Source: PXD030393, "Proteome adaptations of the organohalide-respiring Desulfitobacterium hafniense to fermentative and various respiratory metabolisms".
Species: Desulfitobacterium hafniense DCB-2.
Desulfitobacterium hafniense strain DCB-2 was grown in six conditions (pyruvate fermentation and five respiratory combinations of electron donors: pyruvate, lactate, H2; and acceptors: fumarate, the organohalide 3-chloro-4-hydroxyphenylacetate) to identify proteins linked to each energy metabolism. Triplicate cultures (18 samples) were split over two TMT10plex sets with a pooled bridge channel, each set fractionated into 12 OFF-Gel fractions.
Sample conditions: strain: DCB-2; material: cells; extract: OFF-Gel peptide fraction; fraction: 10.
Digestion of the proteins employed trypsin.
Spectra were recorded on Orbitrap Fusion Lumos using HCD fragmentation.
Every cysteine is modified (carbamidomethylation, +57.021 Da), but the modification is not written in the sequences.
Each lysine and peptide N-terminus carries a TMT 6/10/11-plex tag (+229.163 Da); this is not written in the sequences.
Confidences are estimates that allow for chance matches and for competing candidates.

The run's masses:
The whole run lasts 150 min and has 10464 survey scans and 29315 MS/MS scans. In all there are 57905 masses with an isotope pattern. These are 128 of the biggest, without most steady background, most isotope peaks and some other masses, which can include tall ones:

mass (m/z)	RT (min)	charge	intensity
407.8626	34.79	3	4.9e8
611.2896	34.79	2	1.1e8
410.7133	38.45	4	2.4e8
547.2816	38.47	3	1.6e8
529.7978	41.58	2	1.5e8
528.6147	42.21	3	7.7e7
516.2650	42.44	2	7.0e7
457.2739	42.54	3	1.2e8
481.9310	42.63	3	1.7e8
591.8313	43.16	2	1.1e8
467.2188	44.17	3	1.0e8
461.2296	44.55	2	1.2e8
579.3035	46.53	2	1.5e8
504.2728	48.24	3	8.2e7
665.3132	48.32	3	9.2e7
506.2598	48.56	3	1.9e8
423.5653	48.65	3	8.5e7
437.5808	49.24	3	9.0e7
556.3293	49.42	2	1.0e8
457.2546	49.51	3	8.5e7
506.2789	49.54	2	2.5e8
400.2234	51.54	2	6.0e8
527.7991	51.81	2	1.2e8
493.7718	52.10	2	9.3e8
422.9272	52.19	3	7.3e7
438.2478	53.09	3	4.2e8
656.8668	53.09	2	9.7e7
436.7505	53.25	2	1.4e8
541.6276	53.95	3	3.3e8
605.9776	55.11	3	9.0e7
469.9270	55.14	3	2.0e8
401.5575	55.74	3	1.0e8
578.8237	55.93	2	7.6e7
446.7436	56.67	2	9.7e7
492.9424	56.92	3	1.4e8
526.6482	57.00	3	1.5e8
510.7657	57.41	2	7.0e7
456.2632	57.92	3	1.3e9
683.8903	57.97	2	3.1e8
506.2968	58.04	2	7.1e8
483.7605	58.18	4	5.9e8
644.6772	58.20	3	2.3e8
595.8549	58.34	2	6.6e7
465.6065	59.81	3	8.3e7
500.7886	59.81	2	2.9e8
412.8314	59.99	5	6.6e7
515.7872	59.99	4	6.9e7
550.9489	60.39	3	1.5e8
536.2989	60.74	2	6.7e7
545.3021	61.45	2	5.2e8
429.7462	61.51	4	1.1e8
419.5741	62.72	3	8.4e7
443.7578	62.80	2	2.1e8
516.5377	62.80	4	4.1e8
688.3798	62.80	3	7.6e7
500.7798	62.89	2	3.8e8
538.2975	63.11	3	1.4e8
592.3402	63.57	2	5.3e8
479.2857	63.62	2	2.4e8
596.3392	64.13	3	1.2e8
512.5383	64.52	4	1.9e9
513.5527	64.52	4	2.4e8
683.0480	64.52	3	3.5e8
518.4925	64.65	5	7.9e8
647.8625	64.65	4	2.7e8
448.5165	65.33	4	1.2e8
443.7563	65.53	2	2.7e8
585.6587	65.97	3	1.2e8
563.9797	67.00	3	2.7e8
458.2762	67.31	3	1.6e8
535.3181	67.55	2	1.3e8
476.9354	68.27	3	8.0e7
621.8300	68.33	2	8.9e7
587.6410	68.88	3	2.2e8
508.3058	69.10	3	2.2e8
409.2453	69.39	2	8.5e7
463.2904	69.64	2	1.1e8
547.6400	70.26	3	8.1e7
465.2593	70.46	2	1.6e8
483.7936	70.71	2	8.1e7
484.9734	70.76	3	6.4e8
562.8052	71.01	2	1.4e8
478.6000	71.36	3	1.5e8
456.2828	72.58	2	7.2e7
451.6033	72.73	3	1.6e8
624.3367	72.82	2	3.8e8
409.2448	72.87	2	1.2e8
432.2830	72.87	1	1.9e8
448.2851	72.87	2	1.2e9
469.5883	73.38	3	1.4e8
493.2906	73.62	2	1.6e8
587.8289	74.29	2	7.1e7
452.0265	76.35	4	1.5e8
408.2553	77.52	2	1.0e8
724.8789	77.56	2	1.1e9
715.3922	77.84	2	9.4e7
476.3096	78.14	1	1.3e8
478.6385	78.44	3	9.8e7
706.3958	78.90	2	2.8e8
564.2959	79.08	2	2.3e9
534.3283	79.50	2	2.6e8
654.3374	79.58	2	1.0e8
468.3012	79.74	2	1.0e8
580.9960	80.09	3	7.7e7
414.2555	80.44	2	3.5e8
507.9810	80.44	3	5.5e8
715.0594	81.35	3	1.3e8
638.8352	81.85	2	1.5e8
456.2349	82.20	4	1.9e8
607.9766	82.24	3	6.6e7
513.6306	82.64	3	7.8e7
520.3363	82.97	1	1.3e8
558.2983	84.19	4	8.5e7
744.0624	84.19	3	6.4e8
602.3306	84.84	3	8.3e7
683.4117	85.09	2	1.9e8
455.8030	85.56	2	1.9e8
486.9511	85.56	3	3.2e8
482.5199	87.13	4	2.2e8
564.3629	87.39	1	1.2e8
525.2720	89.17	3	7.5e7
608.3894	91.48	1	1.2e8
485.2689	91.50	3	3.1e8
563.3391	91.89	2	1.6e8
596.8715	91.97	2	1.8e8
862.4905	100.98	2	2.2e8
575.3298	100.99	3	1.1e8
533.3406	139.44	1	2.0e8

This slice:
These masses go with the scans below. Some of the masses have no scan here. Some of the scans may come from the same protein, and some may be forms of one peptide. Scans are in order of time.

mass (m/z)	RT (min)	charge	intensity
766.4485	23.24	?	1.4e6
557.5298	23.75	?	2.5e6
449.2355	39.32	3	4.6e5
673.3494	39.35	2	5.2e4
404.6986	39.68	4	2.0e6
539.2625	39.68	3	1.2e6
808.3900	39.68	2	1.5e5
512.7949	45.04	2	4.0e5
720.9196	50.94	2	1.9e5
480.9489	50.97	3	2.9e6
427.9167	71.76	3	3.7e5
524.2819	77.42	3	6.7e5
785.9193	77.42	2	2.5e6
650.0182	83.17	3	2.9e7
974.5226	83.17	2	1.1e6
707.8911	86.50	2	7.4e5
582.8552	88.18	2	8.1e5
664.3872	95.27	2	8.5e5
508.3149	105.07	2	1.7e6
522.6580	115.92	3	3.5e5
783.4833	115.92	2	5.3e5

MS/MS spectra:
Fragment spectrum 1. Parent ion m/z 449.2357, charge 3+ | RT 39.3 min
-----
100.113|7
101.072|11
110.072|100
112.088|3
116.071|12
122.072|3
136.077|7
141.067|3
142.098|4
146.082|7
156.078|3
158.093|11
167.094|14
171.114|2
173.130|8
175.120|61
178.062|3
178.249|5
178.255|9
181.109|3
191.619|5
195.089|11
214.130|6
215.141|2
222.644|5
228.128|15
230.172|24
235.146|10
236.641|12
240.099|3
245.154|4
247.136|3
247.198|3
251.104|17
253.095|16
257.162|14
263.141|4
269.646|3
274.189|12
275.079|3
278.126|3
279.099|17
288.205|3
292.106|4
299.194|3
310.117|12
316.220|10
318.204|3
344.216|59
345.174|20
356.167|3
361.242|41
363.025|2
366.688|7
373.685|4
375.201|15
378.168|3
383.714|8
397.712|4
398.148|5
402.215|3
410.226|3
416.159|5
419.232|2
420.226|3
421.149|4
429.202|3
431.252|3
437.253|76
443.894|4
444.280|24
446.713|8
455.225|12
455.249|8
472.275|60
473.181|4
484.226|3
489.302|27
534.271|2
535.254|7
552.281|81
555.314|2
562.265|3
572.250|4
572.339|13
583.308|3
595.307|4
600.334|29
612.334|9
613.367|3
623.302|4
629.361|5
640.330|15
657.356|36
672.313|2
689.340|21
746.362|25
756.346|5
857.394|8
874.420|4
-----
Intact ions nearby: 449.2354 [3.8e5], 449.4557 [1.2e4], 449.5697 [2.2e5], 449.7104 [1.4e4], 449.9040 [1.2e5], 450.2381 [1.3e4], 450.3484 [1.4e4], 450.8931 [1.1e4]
Plausible peptides:
* NQQGHDYVR (0.99)
Protein: Flavin reductase domain protein FMN-binding (Dhaf_2394, B8FTI9)
Peaks accounted for:
175.12: y1
274.19: y2
437.25: y3
552.28: y4
689.34: y5
345.17: y5(2+)
746.36: y6
373.69: y6(2+)
874.42: y7
344.22: b1
472.28: b2
600.33: b3
657.36: b4
397.71: b5(2+)
455.23: b6(2+)
158.09: y1-17
257.16: y2-17
420.23: y3-17
534.27: y4-18
535.25: y4-17
672.31: y5-17
857.39: y7-17
429.20: y7-17(2+)
455.25: b2-17
583.31: b3-17
640.33: b4-17
446.71: b6-17(2+)
316.22: a1
444.28: a2
572.34: a3
629.36: a4
167.09: int(GH-28)
195.09: int(GH)
235.15: int(YV-28)
251.10: int(DY-28)
253.10: int(HD)
263.14: int(YV)
279.10: int(DY)
310.12: int(GHD)
378.17: int(DYV)
416.16: int(HDY)
473.18: int(GHDY)
101.07: Imm-Q
110.07: Imm-H
112.09: Imm-R-17
136.08: Imm-Y
230.17: intact tag

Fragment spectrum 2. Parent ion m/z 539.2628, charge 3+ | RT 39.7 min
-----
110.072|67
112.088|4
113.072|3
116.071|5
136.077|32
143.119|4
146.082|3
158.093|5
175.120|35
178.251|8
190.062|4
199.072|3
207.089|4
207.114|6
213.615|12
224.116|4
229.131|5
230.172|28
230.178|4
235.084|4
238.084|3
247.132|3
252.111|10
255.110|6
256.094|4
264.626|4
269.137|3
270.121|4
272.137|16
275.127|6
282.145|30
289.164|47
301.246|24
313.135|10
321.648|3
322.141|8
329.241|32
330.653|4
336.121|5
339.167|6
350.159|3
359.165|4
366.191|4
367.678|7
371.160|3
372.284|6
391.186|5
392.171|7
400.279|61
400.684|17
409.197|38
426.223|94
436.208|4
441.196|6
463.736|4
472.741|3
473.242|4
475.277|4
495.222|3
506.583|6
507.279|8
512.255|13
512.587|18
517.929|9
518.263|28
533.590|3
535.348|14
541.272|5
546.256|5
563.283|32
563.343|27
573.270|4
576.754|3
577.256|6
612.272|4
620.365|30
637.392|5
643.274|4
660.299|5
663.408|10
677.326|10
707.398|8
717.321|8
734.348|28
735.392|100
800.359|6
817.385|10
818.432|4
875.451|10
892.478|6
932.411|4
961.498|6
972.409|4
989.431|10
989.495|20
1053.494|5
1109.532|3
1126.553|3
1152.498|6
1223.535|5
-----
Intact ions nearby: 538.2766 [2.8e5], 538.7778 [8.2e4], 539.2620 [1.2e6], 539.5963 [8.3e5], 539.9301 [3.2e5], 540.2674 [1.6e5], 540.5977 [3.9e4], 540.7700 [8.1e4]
Plausible peptides:
* VAYGDM(ox)GNHHNR (0.99)
Protein: Carbon monoxide dehydrogenase (Dhaf_0882, B8FX59)
Peaks accounted for:
175.12: y1
289.16: y2
426.22: y3
213.62: y3(2+)
563.28: y4
282.15: y4(2+)
677.33: y5
339.17: y5(2+)
734.35: y6
367.68: y6(2+)
441.20: y7(2+)
329.24: b1
400.28: b2
563.34: b3
620.37: b4
735.39: b5
1053.49: b8
158.09: y1-17
272.14: y2-17
409.20: y3-17
546.26: y4-17
660.30: y5-17
330.65: y5-17(2+)
717.32: y6-17
359.17: y6-17(2+)
817.39: y7-64
932.41: y8-64
989.43: y9-64
1152.50: y10-64
1223.54: y11-64
818.43: b6-64
875.45: b7-64
989.50: b8-64
1126.55: b9-64
301.25: a1
372.28: a2
535.35: a3
707.40: a5
517.93: precursor-64(3+)
533.59: precursor-17(3+)
224.12: int(NH-28)
247.13: int(HH-28)
252.11: int(NH)
275.13: int(HH)
336.12: int(YGD)
110.07: Imm-H
112.09: Imm-R-17
136.08: Imm-Y
230.17: intact tag

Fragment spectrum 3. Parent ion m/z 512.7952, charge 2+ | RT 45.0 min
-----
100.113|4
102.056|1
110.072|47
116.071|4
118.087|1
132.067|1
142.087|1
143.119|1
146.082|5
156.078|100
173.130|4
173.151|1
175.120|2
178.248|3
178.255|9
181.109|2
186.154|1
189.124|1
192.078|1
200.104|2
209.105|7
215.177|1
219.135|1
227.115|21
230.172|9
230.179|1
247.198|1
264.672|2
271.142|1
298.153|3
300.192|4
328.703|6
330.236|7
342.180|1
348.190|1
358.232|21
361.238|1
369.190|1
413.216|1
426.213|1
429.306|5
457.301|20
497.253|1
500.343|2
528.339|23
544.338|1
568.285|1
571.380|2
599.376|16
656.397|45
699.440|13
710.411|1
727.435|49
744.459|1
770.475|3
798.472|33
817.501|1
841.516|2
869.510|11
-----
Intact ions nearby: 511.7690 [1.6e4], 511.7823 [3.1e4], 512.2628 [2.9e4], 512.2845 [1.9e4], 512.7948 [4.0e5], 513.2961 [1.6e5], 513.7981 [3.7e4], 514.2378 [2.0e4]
Plausible peptides:
* QVAAGAAAH (0.99)
Protein: Carbon monoxide dehydrogenase (Dhaf_0882, B8FX59)
Peaks accounted for:
156.08: y1
227.12: y2
298.15: y3
369.19: y4
426.21: y5
497.25: y6
568.29: y7
358.23: b1
457.30: b2
528.34: b3
599.38: b4
656.40: b5
727.44: b6
798.47: b7
869.51: b8
209.11: y2-18
710.41: b6-17
330.24: a1
429.31: a2
500.34: a3
571.38: a4
699.44: a6
770.48: a7
841.52: a8
200.10: int(AAG)
271.14: int(AAGA)
110.07: Imm-H
230.17: intact tag

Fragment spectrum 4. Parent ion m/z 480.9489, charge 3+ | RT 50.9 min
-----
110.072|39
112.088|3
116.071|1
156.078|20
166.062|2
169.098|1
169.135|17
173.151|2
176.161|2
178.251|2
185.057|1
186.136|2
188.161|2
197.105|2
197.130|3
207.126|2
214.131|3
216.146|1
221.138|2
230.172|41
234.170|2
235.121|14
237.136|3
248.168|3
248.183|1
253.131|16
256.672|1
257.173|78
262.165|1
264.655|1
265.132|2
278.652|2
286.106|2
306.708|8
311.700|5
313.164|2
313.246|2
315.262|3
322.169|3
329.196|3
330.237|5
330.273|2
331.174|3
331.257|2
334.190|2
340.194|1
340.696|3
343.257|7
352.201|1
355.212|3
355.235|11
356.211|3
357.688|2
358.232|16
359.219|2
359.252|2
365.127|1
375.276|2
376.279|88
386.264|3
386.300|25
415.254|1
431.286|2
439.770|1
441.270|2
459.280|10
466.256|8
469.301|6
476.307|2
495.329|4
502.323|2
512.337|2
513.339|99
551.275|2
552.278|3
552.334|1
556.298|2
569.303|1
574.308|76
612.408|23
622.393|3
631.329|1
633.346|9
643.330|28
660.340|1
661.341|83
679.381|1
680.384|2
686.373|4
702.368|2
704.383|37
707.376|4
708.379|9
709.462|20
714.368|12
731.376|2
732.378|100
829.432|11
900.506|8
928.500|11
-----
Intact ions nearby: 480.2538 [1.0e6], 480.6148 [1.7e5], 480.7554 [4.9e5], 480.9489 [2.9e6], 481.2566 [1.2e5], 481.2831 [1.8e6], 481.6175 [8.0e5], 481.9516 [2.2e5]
Plausible peptides:
* QTDSAPVHK (0.99)
Protein: ATP-dependent zinc metalloprotease FtsH (ftsH, B8G231)
Peaks accounted for:
376.28: y1
513.34: y2
257.17: y2(2+)
612.41: y3
306.71: y3(2+)
709.46: y4
355.24: y4(2+)
358.23: b1
459.28: b2
574.31: b3
661.34: b4
732.38: b5
829.43: b6
928.50: b7
359.25: y1-17
495.33: y2-18
441.27: b2-18
556.30: b3-18
643.33: b4-18
714.37: b5-18
330.24: a1
431.29: a2
633.35: a4
704.38: a5
900.51: a7
169.10: int(AP)
169.14: int(PV-28)
197.13: int(PV)
237.14: int(VH)
334.19: int(PVH)
110.07: Imm-H
230.17: intact tag

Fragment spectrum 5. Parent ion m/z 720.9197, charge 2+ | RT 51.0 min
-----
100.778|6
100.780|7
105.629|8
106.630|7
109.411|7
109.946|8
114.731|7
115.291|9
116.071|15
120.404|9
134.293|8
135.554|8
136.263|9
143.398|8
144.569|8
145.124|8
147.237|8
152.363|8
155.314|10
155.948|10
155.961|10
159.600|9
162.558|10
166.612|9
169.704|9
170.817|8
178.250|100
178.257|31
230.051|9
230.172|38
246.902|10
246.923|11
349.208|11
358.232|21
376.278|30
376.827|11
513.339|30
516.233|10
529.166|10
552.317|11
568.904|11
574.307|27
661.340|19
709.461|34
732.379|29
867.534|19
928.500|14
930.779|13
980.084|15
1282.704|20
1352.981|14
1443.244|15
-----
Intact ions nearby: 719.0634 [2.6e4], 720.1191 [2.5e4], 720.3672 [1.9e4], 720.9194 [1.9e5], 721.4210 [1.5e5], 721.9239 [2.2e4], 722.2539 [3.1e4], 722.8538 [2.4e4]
The same neutral mass as scan 4, in a different charge state and at about the same time. Recurring here: scan 4's b1, b3, b4, b5, b7, y1, y2 and y4.
Plausible peptides:
* QTDSAPVHK (0.99)
Protein: ATP-dependent zinc metalloprotease FtsH (ftsH, B8G231)
Peaks accounted for:
376.28: y1
513.34: y2
709.46: y4
867.53: y6
358.23: b1
574.31: b3
661.34: b4
732.38: b5
928.50: b7
230.17: intact tag

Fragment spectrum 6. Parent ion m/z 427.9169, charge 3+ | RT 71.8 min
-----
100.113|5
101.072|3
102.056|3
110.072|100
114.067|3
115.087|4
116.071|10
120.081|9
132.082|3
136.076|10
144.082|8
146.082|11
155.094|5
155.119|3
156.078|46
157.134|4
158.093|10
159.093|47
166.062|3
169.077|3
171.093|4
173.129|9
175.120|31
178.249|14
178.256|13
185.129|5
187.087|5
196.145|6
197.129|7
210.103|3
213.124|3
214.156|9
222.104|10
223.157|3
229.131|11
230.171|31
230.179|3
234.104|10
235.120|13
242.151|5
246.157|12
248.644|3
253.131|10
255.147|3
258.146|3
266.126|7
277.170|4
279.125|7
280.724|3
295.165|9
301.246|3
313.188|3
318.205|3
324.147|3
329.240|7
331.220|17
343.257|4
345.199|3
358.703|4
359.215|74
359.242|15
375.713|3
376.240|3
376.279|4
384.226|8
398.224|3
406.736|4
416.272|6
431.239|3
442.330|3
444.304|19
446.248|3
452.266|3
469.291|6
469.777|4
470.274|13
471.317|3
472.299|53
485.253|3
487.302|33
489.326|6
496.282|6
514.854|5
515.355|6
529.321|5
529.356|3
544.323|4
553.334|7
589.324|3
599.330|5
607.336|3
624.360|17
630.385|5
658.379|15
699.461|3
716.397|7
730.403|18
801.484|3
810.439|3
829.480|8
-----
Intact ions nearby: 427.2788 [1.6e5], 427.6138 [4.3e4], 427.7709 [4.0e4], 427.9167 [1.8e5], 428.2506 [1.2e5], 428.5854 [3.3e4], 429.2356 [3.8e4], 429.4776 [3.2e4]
Plausible peptides:
* EIWHQIAR (0.99)
Protein: NMT1/THI5 like domain protein (Dhaf_1920, B8FR45)
Peaks accounted for:
175.12: y1
246.16: y2
359.24: y3
487.30: y4
624.36: y5
810.44: y6
359.22: b1
472.30: b2
658.38: b3
398.22: b4(2+)
158.09: y1-17
229.13: y2-17
469.29: y4-18
470.27: y4-17
607.34: y5-17
331.22: a1
444.30: a2
630.39: a3
157.13: int(IA-28)
185.13: int(IA)
214.16: int(QI-28)
242.15: int(QI)
266.13: int(HQ)
313.19: int(QIA)
324.15: int(WH)
101.07: Imm-Q
102.06: Imm-E
110.07: Imm-H
159.09: Imm-W
230.17: intact tag

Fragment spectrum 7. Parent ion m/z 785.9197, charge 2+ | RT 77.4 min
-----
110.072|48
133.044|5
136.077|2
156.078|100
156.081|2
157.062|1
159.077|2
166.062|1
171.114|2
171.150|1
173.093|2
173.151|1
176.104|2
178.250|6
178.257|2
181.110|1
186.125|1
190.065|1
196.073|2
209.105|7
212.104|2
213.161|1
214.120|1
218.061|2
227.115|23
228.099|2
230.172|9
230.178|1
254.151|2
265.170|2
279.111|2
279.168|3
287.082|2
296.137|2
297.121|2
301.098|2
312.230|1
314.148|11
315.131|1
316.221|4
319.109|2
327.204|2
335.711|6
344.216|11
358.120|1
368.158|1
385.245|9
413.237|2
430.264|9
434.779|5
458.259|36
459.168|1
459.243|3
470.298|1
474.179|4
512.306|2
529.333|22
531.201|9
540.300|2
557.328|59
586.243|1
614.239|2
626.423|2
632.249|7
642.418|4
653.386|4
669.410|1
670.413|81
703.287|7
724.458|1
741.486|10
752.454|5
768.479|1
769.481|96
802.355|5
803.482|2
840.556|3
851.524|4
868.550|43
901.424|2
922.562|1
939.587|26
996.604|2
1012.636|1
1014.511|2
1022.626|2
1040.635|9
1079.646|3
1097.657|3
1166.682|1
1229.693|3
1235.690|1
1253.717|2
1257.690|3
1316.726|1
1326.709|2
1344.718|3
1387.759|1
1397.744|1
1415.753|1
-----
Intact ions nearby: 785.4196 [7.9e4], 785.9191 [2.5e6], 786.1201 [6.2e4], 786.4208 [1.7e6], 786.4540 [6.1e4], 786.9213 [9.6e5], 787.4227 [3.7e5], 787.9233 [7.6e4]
Plausible peptides:
* NNVLVVATGCSAH (0.99)
Protein: Carbon monoxide dehydrogenase (Dhaf_0882, B8FX59)
Peaks accounted for:
156.08: y1
227.12: y2
314.15: y3
474.18: y4
531.20: y5
632.25: y6
703.29: y7
802.36: y8
901.42: y9
1014.51: y10
344.22: b1
458.26: b2
557.33: b3
670.41: b4
769.48: b5
868.55: b6
939.59: b7
1040.64: b8
1097.66: b9
1257.69: b10
1344.72: b11
1415.75: b12
209.11: y2-18
296.14: y3-18
614.24: y6-18
540.30: b3-17
653.39: b4-17
752.45: b5-17
851.52: b6-17
922.56: b7-17
1022.63: b8-18
1079.65: b9-18
1326.71: b11-18
1397.74: b12-18
316.22: a1
430.26: a2
529.33: a3
642.42: a4
741.49: a5
840.56: a6
1012.64: a8
1229.69: a10
1316.73: a11
1387.76: a12
159.08: int(TG)
171.11: int(VA)
173.09: int(AT)
186.13: int(NV-28)
190.07: int(GC-28)
213.16: int(VL)
214.12: int(NV)
218.06: int(GC)
301.10: int(TGC-18)
312.23: int(VLV)
319.11: int(TGC)
327.20: int(NVL)
110.07: Imm-H
133.04: Imm-C(cam)
230.17: intact tag

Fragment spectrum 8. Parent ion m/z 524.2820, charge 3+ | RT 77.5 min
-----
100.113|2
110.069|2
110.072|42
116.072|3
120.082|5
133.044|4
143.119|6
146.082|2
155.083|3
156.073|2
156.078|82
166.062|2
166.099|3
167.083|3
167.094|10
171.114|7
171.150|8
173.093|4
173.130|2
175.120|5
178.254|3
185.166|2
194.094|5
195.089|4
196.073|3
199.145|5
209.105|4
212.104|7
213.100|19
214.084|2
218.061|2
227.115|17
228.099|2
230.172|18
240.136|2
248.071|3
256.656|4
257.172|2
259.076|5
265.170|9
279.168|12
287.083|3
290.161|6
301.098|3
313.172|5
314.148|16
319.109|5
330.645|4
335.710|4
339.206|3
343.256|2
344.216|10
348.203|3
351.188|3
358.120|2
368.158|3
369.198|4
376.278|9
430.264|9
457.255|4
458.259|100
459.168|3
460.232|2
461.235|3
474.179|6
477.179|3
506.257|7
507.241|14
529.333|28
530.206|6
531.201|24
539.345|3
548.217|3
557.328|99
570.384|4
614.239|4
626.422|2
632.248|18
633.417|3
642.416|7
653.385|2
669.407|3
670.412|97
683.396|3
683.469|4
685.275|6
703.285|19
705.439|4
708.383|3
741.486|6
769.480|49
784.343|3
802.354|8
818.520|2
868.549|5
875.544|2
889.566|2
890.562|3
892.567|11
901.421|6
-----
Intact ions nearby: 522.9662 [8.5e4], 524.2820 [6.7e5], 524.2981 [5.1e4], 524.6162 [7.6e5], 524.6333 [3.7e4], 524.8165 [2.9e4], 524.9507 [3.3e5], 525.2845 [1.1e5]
Same neutral mass as scan 7, in a different charge state and at about the same time. The peaks in common include that scan's y2, y3, y4, y5, y6, y7, y8 and y9.
Plausible peptides:
* NNVLVVATGCSAH (0.99)
Protein: Carbon monoxide dehydrogenase (Dhaf_0882, B8FX59)
Peaks accounted for:
156.08: y1
227.12: y2
314.15: y3
474.18: y4
531.20: y5
632.25: y6
703.29: y7
802.35: y8
901.42: y9
344.22: b1
458.26: b2
557.33: b3
670.41: b4
769.48: b5
868.55: b6
209.11: y2-18
614.24: y6-18
685.28: y7-18
784.34: y8-18
653.39: b4-17
430.26: a2
529.33: a3
642.42: a4
741.49: a5
143.12: int(VA-28)
155.08: int(AT-18)
171.11: int(VA)
171.15: int(VV-28)
173.09: int(AT)
199.15: int(VV)
218.06: int(GC)
248.07: int(CS)
301.10: int(TGC-18)
319.11: int(TGC)
110.07: Imm-H
133.04: Imm-C(cam)
230.17: intact tag

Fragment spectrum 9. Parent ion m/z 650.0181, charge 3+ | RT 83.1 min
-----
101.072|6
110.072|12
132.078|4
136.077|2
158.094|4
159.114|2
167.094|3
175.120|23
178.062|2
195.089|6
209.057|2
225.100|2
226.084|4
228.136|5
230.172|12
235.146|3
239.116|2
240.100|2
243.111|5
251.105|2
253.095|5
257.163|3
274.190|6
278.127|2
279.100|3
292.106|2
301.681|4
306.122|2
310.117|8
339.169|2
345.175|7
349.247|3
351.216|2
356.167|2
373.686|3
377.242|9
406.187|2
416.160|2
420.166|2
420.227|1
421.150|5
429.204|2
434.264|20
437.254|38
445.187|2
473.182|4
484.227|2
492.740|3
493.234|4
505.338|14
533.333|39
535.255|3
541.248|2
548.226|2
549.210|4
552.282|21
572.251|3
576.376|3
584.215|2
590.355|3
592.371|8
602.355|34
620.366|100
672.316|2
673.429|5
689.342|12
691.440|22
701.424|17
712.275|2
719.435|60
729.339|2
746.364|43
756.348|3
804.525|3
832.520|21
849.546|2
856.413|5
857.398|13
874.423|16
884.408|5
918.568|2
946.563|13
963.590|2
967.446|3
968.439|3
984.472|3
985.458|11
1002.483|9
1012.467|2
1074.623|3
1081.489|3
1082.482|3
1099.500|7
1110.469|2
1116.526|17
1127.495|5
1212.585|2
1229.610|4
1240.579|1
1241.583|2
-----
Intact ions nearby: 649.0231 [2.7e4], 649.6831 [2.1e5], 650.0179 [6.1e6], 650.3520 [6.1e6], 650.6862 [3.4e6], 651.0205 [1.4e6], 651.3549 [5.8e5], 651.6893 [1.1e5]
Compared with scan 1, the neutral mass is about 602.35 Da heavier. Shared peaks include that scan's y2, y3, y4, y5, y5(2+), y6, y6(2+) and y7. Shifted by that mass: that scan's b1 to 946.56 (b7 here), b2 to 1074.62 (b8 here).
Plausible peptides:
* FGVSVLNQQGHDYVR (0.99)
Protein: Flavin reductase domain protein FMN-binding (Dhaf_2394, B8FTI9)
Peaks accounted for:
175.12: y1
274.19: y2
437.25: y3
552.28: y4
689.34: y5
345.18: y5(2+)
746.36: y6
373.69: y6(2+)
874.42: y7
1002.48: y8
1116.53: y9
1229.61: y10
377.24: b1
434.26: b2
533.33: b3
620.37: b4
719.44: b5
832.52: b6
946.56: b7
1074.62: b8
158.09: y1-17
257.16: y2-17
420.23: y3-17
535.26: y4-17
672.32: y5-17
729.34: y6-17
856.41: y7-18
857.40: y7-17
429.20: y7-17(2+)
984.47: y8-18
985.46: y8-17
492.74: y8-18(2+)
493.23: y8-17(2+)
1099.50: y9-17
1212.59: y10-17
602.36: b4-18
701.42: b5-18
349.25: a1
505.34: a3
592.37: a4
691.44: a5
804.53: a6
918.57: a7
167.09: int(GH-28)
195.09: int(GH)
225.10: int(HD-28)
228.14: int(LN)
243.11: int(NQ)
251.11: int(DY-28)
253.10: int(HD)
279.10: int(DY)
310.12: int(GHD)
416.16: int(HDY)
473.18: int(GHDY)
101.07: Imm-Q
110.07: Imm-H
136.08: Imm-Y
230.17: intact tag

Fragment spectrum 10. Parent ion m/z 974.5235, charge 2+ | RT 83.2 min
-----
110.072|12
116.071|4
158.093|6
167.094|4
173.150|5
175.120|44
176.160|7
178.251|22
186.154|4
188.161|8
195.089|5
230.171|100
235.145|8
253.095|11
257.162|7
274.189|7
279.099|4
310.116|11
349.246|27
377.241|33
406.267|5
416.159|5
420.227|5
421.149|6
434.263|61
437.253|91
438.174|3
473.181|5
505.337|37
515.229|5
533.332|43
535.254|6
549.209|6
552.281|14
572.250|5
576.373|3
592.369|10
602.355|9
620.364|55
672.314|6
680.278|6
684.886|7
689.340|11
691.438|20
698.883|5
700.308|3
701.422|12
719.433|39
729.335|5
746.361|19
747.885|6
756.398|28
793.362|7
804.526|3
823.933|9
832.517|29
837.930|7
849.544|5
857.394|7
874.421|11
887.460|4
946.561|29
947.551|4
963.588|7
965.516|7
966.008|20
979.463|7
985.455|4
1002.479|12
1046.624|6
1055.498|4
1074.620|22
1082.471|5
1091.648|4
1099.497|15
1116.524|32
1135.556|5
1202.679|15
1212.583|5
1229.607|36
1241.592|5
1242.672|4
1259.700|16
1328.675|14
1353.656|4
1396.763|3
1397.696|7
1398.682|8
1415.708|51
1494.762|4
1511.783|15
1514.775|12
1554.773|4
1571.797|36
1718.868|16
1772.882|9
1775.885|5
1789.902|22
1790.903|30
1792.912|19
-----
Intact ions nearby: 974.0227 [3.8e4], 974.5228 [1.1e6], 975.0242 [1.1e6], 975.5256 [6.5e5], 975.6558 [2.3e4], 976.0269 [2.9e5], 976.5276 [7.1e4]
Same neutral mass as scan 9, in a different charge state and at about the same time. Recurring here: scan 9's y3, y4, y5, y6, y7, y8, y9 and y10.
Plausible peptides:
* FGVSVLNQQGHDYVR (0.99)
Protein: Flavin reductase domain protein FMN-binding (Dhaf_2394, B8FTI9)
Peaks accounted for:
175.12: y1
274.19: y2
437.25: y3
552.28: y4
689.34: y5
746.36: y6
874.42: y7
1002.48: y8
1116.52: y9
1229.61: y10
1328.68: y11
1415.71: y12
1514.78: y13
1571.80: y14
377.24: b1
434.26: b2
533.33: b3
620.36: b4
719.43: b5
832.52: b6
946.56: b7
1074.62: b8
1202.68: b9
1259.70: b10
1396.76: b11
698.88: b11(2+)
1511.78: b12
756.40: b12(2+)
837.93: b13(2+)
887.46: b14(2+)
158.09: y1-17
257.16: y2-17
420.23: y3-17
535.25: y4-17
672.31: y5-17
729.34: y6-17
857.39: y7-17
985.46: y8-17
1099.50: y9-17
1212.58: y10-17
1397.70: y12-18
1398.68: y12-17
1554.77: y14-17
602.36: b4-18
701.42: b5-18
1242.67: b10-17
1494.76: b12-17
747.89: b12-17(2+)
349.25: a1
406.27: a2
505.34: a3
592.37: a4
691.44: a5
804.53: a6
1046.62: a8
965.52: precursor-18(2+)
966.01: precursor-17(2+)
167.09: int(GH-28)
195.09: int(GH)
253.10: int(HD)
279.10: int(DY)
310.12: int(GHD)
416.16: int(HDY)
438.17: int(QGHD)
473.18: int(GHDY)
515.23: int(HDYV)
110.07: Imm-H
230.17: intact tag

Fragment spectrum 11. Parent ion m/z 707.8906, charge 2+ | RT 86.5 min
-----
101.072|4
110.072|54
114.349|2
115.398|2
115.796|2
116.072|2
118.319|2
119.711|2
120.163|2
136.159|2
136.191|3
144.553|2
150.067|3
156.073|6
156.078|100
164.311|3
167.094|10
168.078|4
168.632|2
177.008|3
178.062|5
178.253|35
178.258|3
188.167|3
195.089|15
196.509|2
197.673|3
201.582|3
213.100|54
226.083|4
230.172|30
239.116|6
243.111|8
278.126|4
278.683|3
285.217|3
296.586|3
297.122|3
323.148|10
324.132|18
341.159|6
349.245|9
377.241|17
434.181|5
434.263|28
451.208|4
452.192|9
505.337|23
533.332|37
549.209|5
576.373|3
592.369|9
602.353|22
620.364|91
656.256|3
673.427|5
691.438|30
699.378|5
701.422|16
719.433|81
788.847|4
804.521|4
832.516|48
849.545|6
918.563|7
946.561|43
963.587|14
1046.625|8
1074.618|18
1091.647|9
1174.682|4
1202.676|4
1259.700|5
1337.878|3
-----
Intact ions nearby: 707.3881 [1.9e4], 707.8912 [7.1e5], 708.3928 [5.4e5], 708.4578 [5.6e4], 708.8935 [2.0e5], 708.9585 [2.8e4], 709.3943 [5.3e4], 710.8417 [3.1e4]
Compared with scan 10, this peptide measures about 533.27 Da lighter. Shared peaks include scan 10's b3, b4, b5, b6, b7, b8, b9 and b10. Shifted by that mass: that scan's y5 to 156.08 (y1 here), y6 to 213.10 (y2 here), y7 to 341.16 (y3 here).
Plausible peptides:
* FGVSVLNQQGH (0.99)
Protein: Flavin reductase domain protein FMN-binding (Dhaf_2394, B8FTI9)
Peaks accounted for:
156.08: y1
213.10: y2
341.16: y3
377.24: b1
434.26: b2
533.33: b3
620.36: b4
719.43: b5
832.52: b6
946.56: b7
1074.62: b8
1202.68: b9
1259.70: b10
195.09: y2-18
323.15: y3-18
324.13: y3-17
451.21: y4-18
452.19: y4-17
602.35: b4-18
701.42: b5-18
349.25: a1
505.34: a3
592.37: a4
691.44: a5
804.52: a6
918.56: a7
1046.63: a8
1174.68: a9
699.38: precursor-17(2+)
243.11: int(NQ)
101.07: Imm-Q
110.07: Imm-H
230.17: intact tag

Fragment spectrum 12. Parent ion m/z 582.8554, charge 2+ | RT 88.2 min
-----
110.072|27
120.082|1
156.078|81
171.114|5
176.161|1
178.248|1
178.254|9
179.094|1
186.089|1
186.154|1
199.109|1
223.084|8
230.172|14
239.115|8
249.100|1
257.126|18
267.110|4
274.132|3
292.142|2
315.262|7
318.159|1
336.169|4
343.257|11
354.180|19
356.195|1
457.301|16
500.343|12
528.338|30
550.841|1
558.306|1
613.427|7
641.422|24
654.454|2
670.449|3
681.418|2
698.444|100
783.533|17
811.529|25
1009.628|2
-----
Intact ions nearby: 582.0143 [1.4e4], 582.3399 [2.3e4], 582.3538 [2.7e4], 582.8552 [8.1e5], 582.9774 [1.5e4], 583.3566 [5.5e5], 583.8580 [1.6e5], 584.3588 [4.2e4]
Plausible peptides:
* INALGIPTH (0.99)
Protein: phosphoribosylaminoimidazolesuccinocarboxamide synthase (Dhaf_0799, B8FWX6)
Peaks accounted for:
156.08: y1
257.13: y2
354.18: y3
343.26: b1
457.30: b2
528.34: b3
641.42: b4
698.44: b5
811.53: b6
1009.63: b8
239.12: y2-18
336.17: y3-18
681.42: b5-17
315.26: a1
500.34: a3
613.43: a4
670.45: a5
783.53: a6
171.11: int(LG)
186.09: int(NA)
199.11: int(PT)
356.20: int(NALG)
110.07: Imm-H
230.17: intact tag

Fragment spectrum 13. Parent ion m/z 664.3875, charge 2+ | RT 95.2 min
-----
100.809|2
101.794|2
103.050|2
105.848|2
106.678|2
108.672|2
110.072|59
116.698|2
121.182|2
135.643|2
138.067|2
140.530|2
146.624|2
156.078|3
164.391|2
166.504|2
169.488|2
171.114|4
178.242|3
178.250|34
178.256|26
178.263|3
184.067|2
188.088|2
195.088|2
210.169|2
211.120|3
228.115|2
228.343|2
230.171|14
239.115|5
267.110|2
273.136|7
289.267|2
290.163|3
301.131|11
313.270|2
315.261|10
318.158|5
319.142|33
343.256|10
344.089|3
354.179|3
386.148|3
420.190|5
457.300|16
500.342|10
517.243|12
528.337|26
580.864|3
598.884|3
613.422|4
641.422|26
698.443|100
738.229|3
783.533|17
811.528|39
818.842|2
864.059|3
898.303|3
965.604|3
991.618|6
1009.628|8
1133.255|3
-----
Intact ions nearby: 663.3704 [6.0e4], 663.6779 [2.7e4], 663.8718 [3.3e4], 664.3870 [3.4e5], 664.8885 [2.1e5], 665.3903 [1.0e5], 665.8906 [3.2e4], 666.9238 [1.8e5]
Compared with scan 12, this peptide measures about 163.06 Da heavier. The peaks in common include that scan's b1, b2, b3, b4, b5, b6 and b8. Moved by the same mass: scan 12's y1 to 319.14 (y2 here), y2 to 420.19 (y3 here), y3 to 517.24 (y4 here).
Plausible peptides:
* INALGIPTHY (0.99)
Protein: phosphoribosylaminoimidazolesuccinocarboxamide synthase (Dhaf_0799, B8FWX6)
Peaks accounted for:
319.14: y2
420.19: y3
517.24: y4
343.26: b1
457.30: b2
528.34: b3
641.42: b4
698.44: b5
811.53: b6
1009.63: b8
301.13: y2-18
991.62: b8-18
315.26: a1
500.34: a3
613.42: a4
783.53: a6
171.11: int(LG)
211.12: int(TH-28)
239.12: int(TH)
110.07: Imm-H
230.17: intact tag

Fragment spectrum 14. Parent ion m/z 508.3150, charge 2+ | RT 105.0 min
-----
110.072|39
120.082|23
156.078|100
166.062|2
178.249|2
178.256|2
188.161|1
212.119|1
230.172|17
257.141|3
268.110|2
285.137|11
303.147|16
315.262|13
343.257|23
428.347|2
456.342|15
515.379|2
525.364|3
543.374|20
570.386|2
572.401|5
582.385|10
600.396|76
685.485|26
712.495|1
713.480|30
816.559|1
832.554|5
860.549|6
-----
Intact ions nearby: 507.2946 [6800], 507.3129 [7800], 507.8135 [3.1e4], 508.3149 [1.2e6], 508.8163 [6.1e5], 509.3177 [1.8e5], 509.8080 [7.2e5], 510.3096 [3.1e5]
Plausible peptides:
* ILSGIFH (0.99)
Protein: Metal dependent phosphohydrolase (Dhaf_4279, B8FUL4)
Peaks accounted for:
156.08: y1
303.15: y2
343.26: b1
456.34: b2
543.37: b3
600.40: b4
713.48: b5
860.55: b6
285.14: y2-18
525.36: b3-18
582.39: b4-18
315.26: a1
428.35: a2
515.38: a3
572.40: a4
685.49: a5
832.55: a6
110.07: Imm-H
120.08: Imm-F
230.17: intact tag

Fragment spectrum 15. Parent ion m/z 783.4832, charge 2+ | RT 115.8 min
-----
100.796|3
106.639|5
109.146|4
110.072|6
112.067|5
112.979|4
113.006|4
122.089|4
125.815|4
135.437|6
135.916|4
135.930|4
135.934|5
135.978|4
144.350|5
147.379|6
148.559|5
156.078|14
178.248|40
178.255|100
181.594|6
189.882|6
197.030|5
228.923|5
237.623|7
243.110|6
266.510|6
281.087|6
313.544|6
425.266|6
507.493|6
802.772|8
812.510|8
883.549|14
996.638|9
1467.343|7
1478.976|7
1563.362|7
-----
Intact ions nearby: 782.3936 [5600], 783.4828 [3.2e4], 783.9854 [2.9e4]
Plausible peptides:
* IAPTLSALIITSH (0.85)
Protein: Metal dependent phosphohydrolase (Dhaf_4279, B8FUL4)
Peaks accounted for:
156.08: y1
243.11: y2
812.51: b6
883.55: b7
996.64: b8
110.07: Imm-H

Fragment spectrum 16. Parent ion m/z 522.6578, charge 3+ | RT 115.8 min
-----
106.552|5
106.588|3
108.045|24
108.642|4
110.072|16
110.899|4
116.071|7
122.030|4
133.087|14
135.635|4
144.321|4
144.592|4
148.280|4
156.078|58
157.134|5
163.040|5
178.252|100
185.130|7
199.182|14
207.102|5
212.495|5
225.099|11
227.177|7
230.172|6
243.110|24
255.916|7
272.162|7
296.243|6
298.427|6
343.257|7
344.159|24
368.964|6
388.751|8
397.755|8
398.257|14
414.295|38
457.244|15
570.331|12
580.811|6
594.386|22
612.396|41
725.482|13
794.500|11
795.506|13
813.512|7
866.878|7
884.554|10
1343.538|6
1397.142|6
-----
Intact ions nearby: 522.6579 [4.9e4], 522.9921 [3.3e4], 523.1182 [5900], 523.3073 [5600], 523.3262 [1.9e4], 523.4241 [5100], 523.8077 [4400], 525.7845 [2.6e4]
Plausible peptides:
* IAPTLSALIITSH (0.99)
Protein: Metal dependent phosphohydrolase (Dhaf_4279, B8FUL4)
Peaks accounted for:
156.08: y1
243.11: y2
344.16: y3
457.24: y4
570.33: y5
343.26: b1
414.30: b2
612.40: b4
725.48: b5
225.10: y2-18
594.39: b4-18
794.50: b6-18
157.13: int(AL-28)
185.13: int(AL)
199.18: int(LI-28)
227.18: int(LI)
272.16: int(LSA)
110.07: Imm-H
230.17: intact tag

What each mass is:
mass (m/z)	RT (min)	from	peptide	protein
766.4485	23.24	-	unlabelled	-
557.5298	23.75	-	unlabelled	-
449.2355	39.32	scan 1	NQQGHDYVR	Flavin reductase domain protein FMN-binding (B8FTI9)
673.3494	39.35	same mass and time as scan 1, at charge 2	NQQGHDYVR	Flavin reductase domain protein FMN-binding (B8FTI9)
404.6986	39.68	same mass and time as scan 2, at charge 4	VAYGDM(ox)GNHHNR	Carbon monoxide dehydrogenase (B8FX59)
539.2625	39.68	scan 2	VAYGDM(ox)GNHHNR	Carbon monoxide dehydrogenase (B8FX59)
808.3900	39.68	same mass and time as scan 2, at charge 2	VAYGDM(ox)GNHHNR	Carbon monoxide dehydrogenase (B8FX59)
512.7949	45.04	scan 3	QVAAGAAAH	Carbon monoxide dehydrogenase (B8FX59)
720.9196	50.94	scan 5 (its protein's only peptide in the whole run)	QTDSAPVHK	ftsH (rests on one peptide)
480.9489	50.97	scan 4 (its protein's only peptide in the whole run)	QTDSAPVHK	ftsH (rests on one peptide)
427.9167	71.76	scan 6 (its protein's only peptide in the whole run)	EIWHQIAR	NMT1/THI5 like domain protein (B8FR45) (rests on one peptide)
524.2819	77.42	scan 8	NNVLVVATGCSAH	Carbon monoxide dehydrogenase (B8FX59)
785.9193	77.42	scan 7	NNVLVVATGCSAH	Carbon monoxide dehydrogenase (B8FX59)
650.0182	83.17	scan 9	FGVSVLNQQGHDYVR	Flavin reductase domain protein FMN-binding (B8FTI9)
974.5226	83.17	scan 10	FGVSVLNQQGHDYVR	Flavin reductase domain protein FMN-binding (B8FTI9)
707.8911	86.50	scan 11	FGVSVLNQQGH	Flavin reductase domain protein FMN-binding (B8FTI9)
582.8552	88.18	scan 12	INALGIPTH	phosphoribosylaminoimidazolesuccinocarboxamide synthase (B8FWX6)
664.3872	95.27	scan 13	INALGIPTHY	phosphoribosylaminoimidazolesuccinocarboxamide synthase (B8FWX6)
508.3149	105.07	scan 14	ILSGIFH	Metal dependent phosphohydrolase (B8FUL4)
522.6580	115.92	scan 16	IAPTLSALIITSH	Metal dependent phosphohydrolase (B8FUL4)
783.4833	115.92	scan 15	IAPTLSALIITSH	Metal dependent phosphohydrolase (B8FUL4)

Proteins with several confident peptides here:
- Scans 1, 9, 10 and 11: 3 peptides of Flavin reductase domain protein FMN-binding (Dhaf_2394, B8FTI9). These scans cover residues 125-139 of its 216 residues.
- Scans 2, 3, 7 and 8: 3 peptides of Carbon monoxide dehydrogenase (Dhaf_0882, B8FX59). These scans cover residues 83-91, 146-157 and 466-478 of its 635 residues.
- Scans 12 and 13: 2 peptides of phosphoribosylaminoimidazolesuccinocarboxamide synthase (Dhaf_0799, B8FWX6). These scans cover residues 64-73 of its 226 residues.
- Scans 14, 15 and 16: 2 peptides of Metal dependent phosphohydrolase (Dhaf_4279, B8FUL4). These scans cover residues 555-567 and 689-695 of its 746 residues.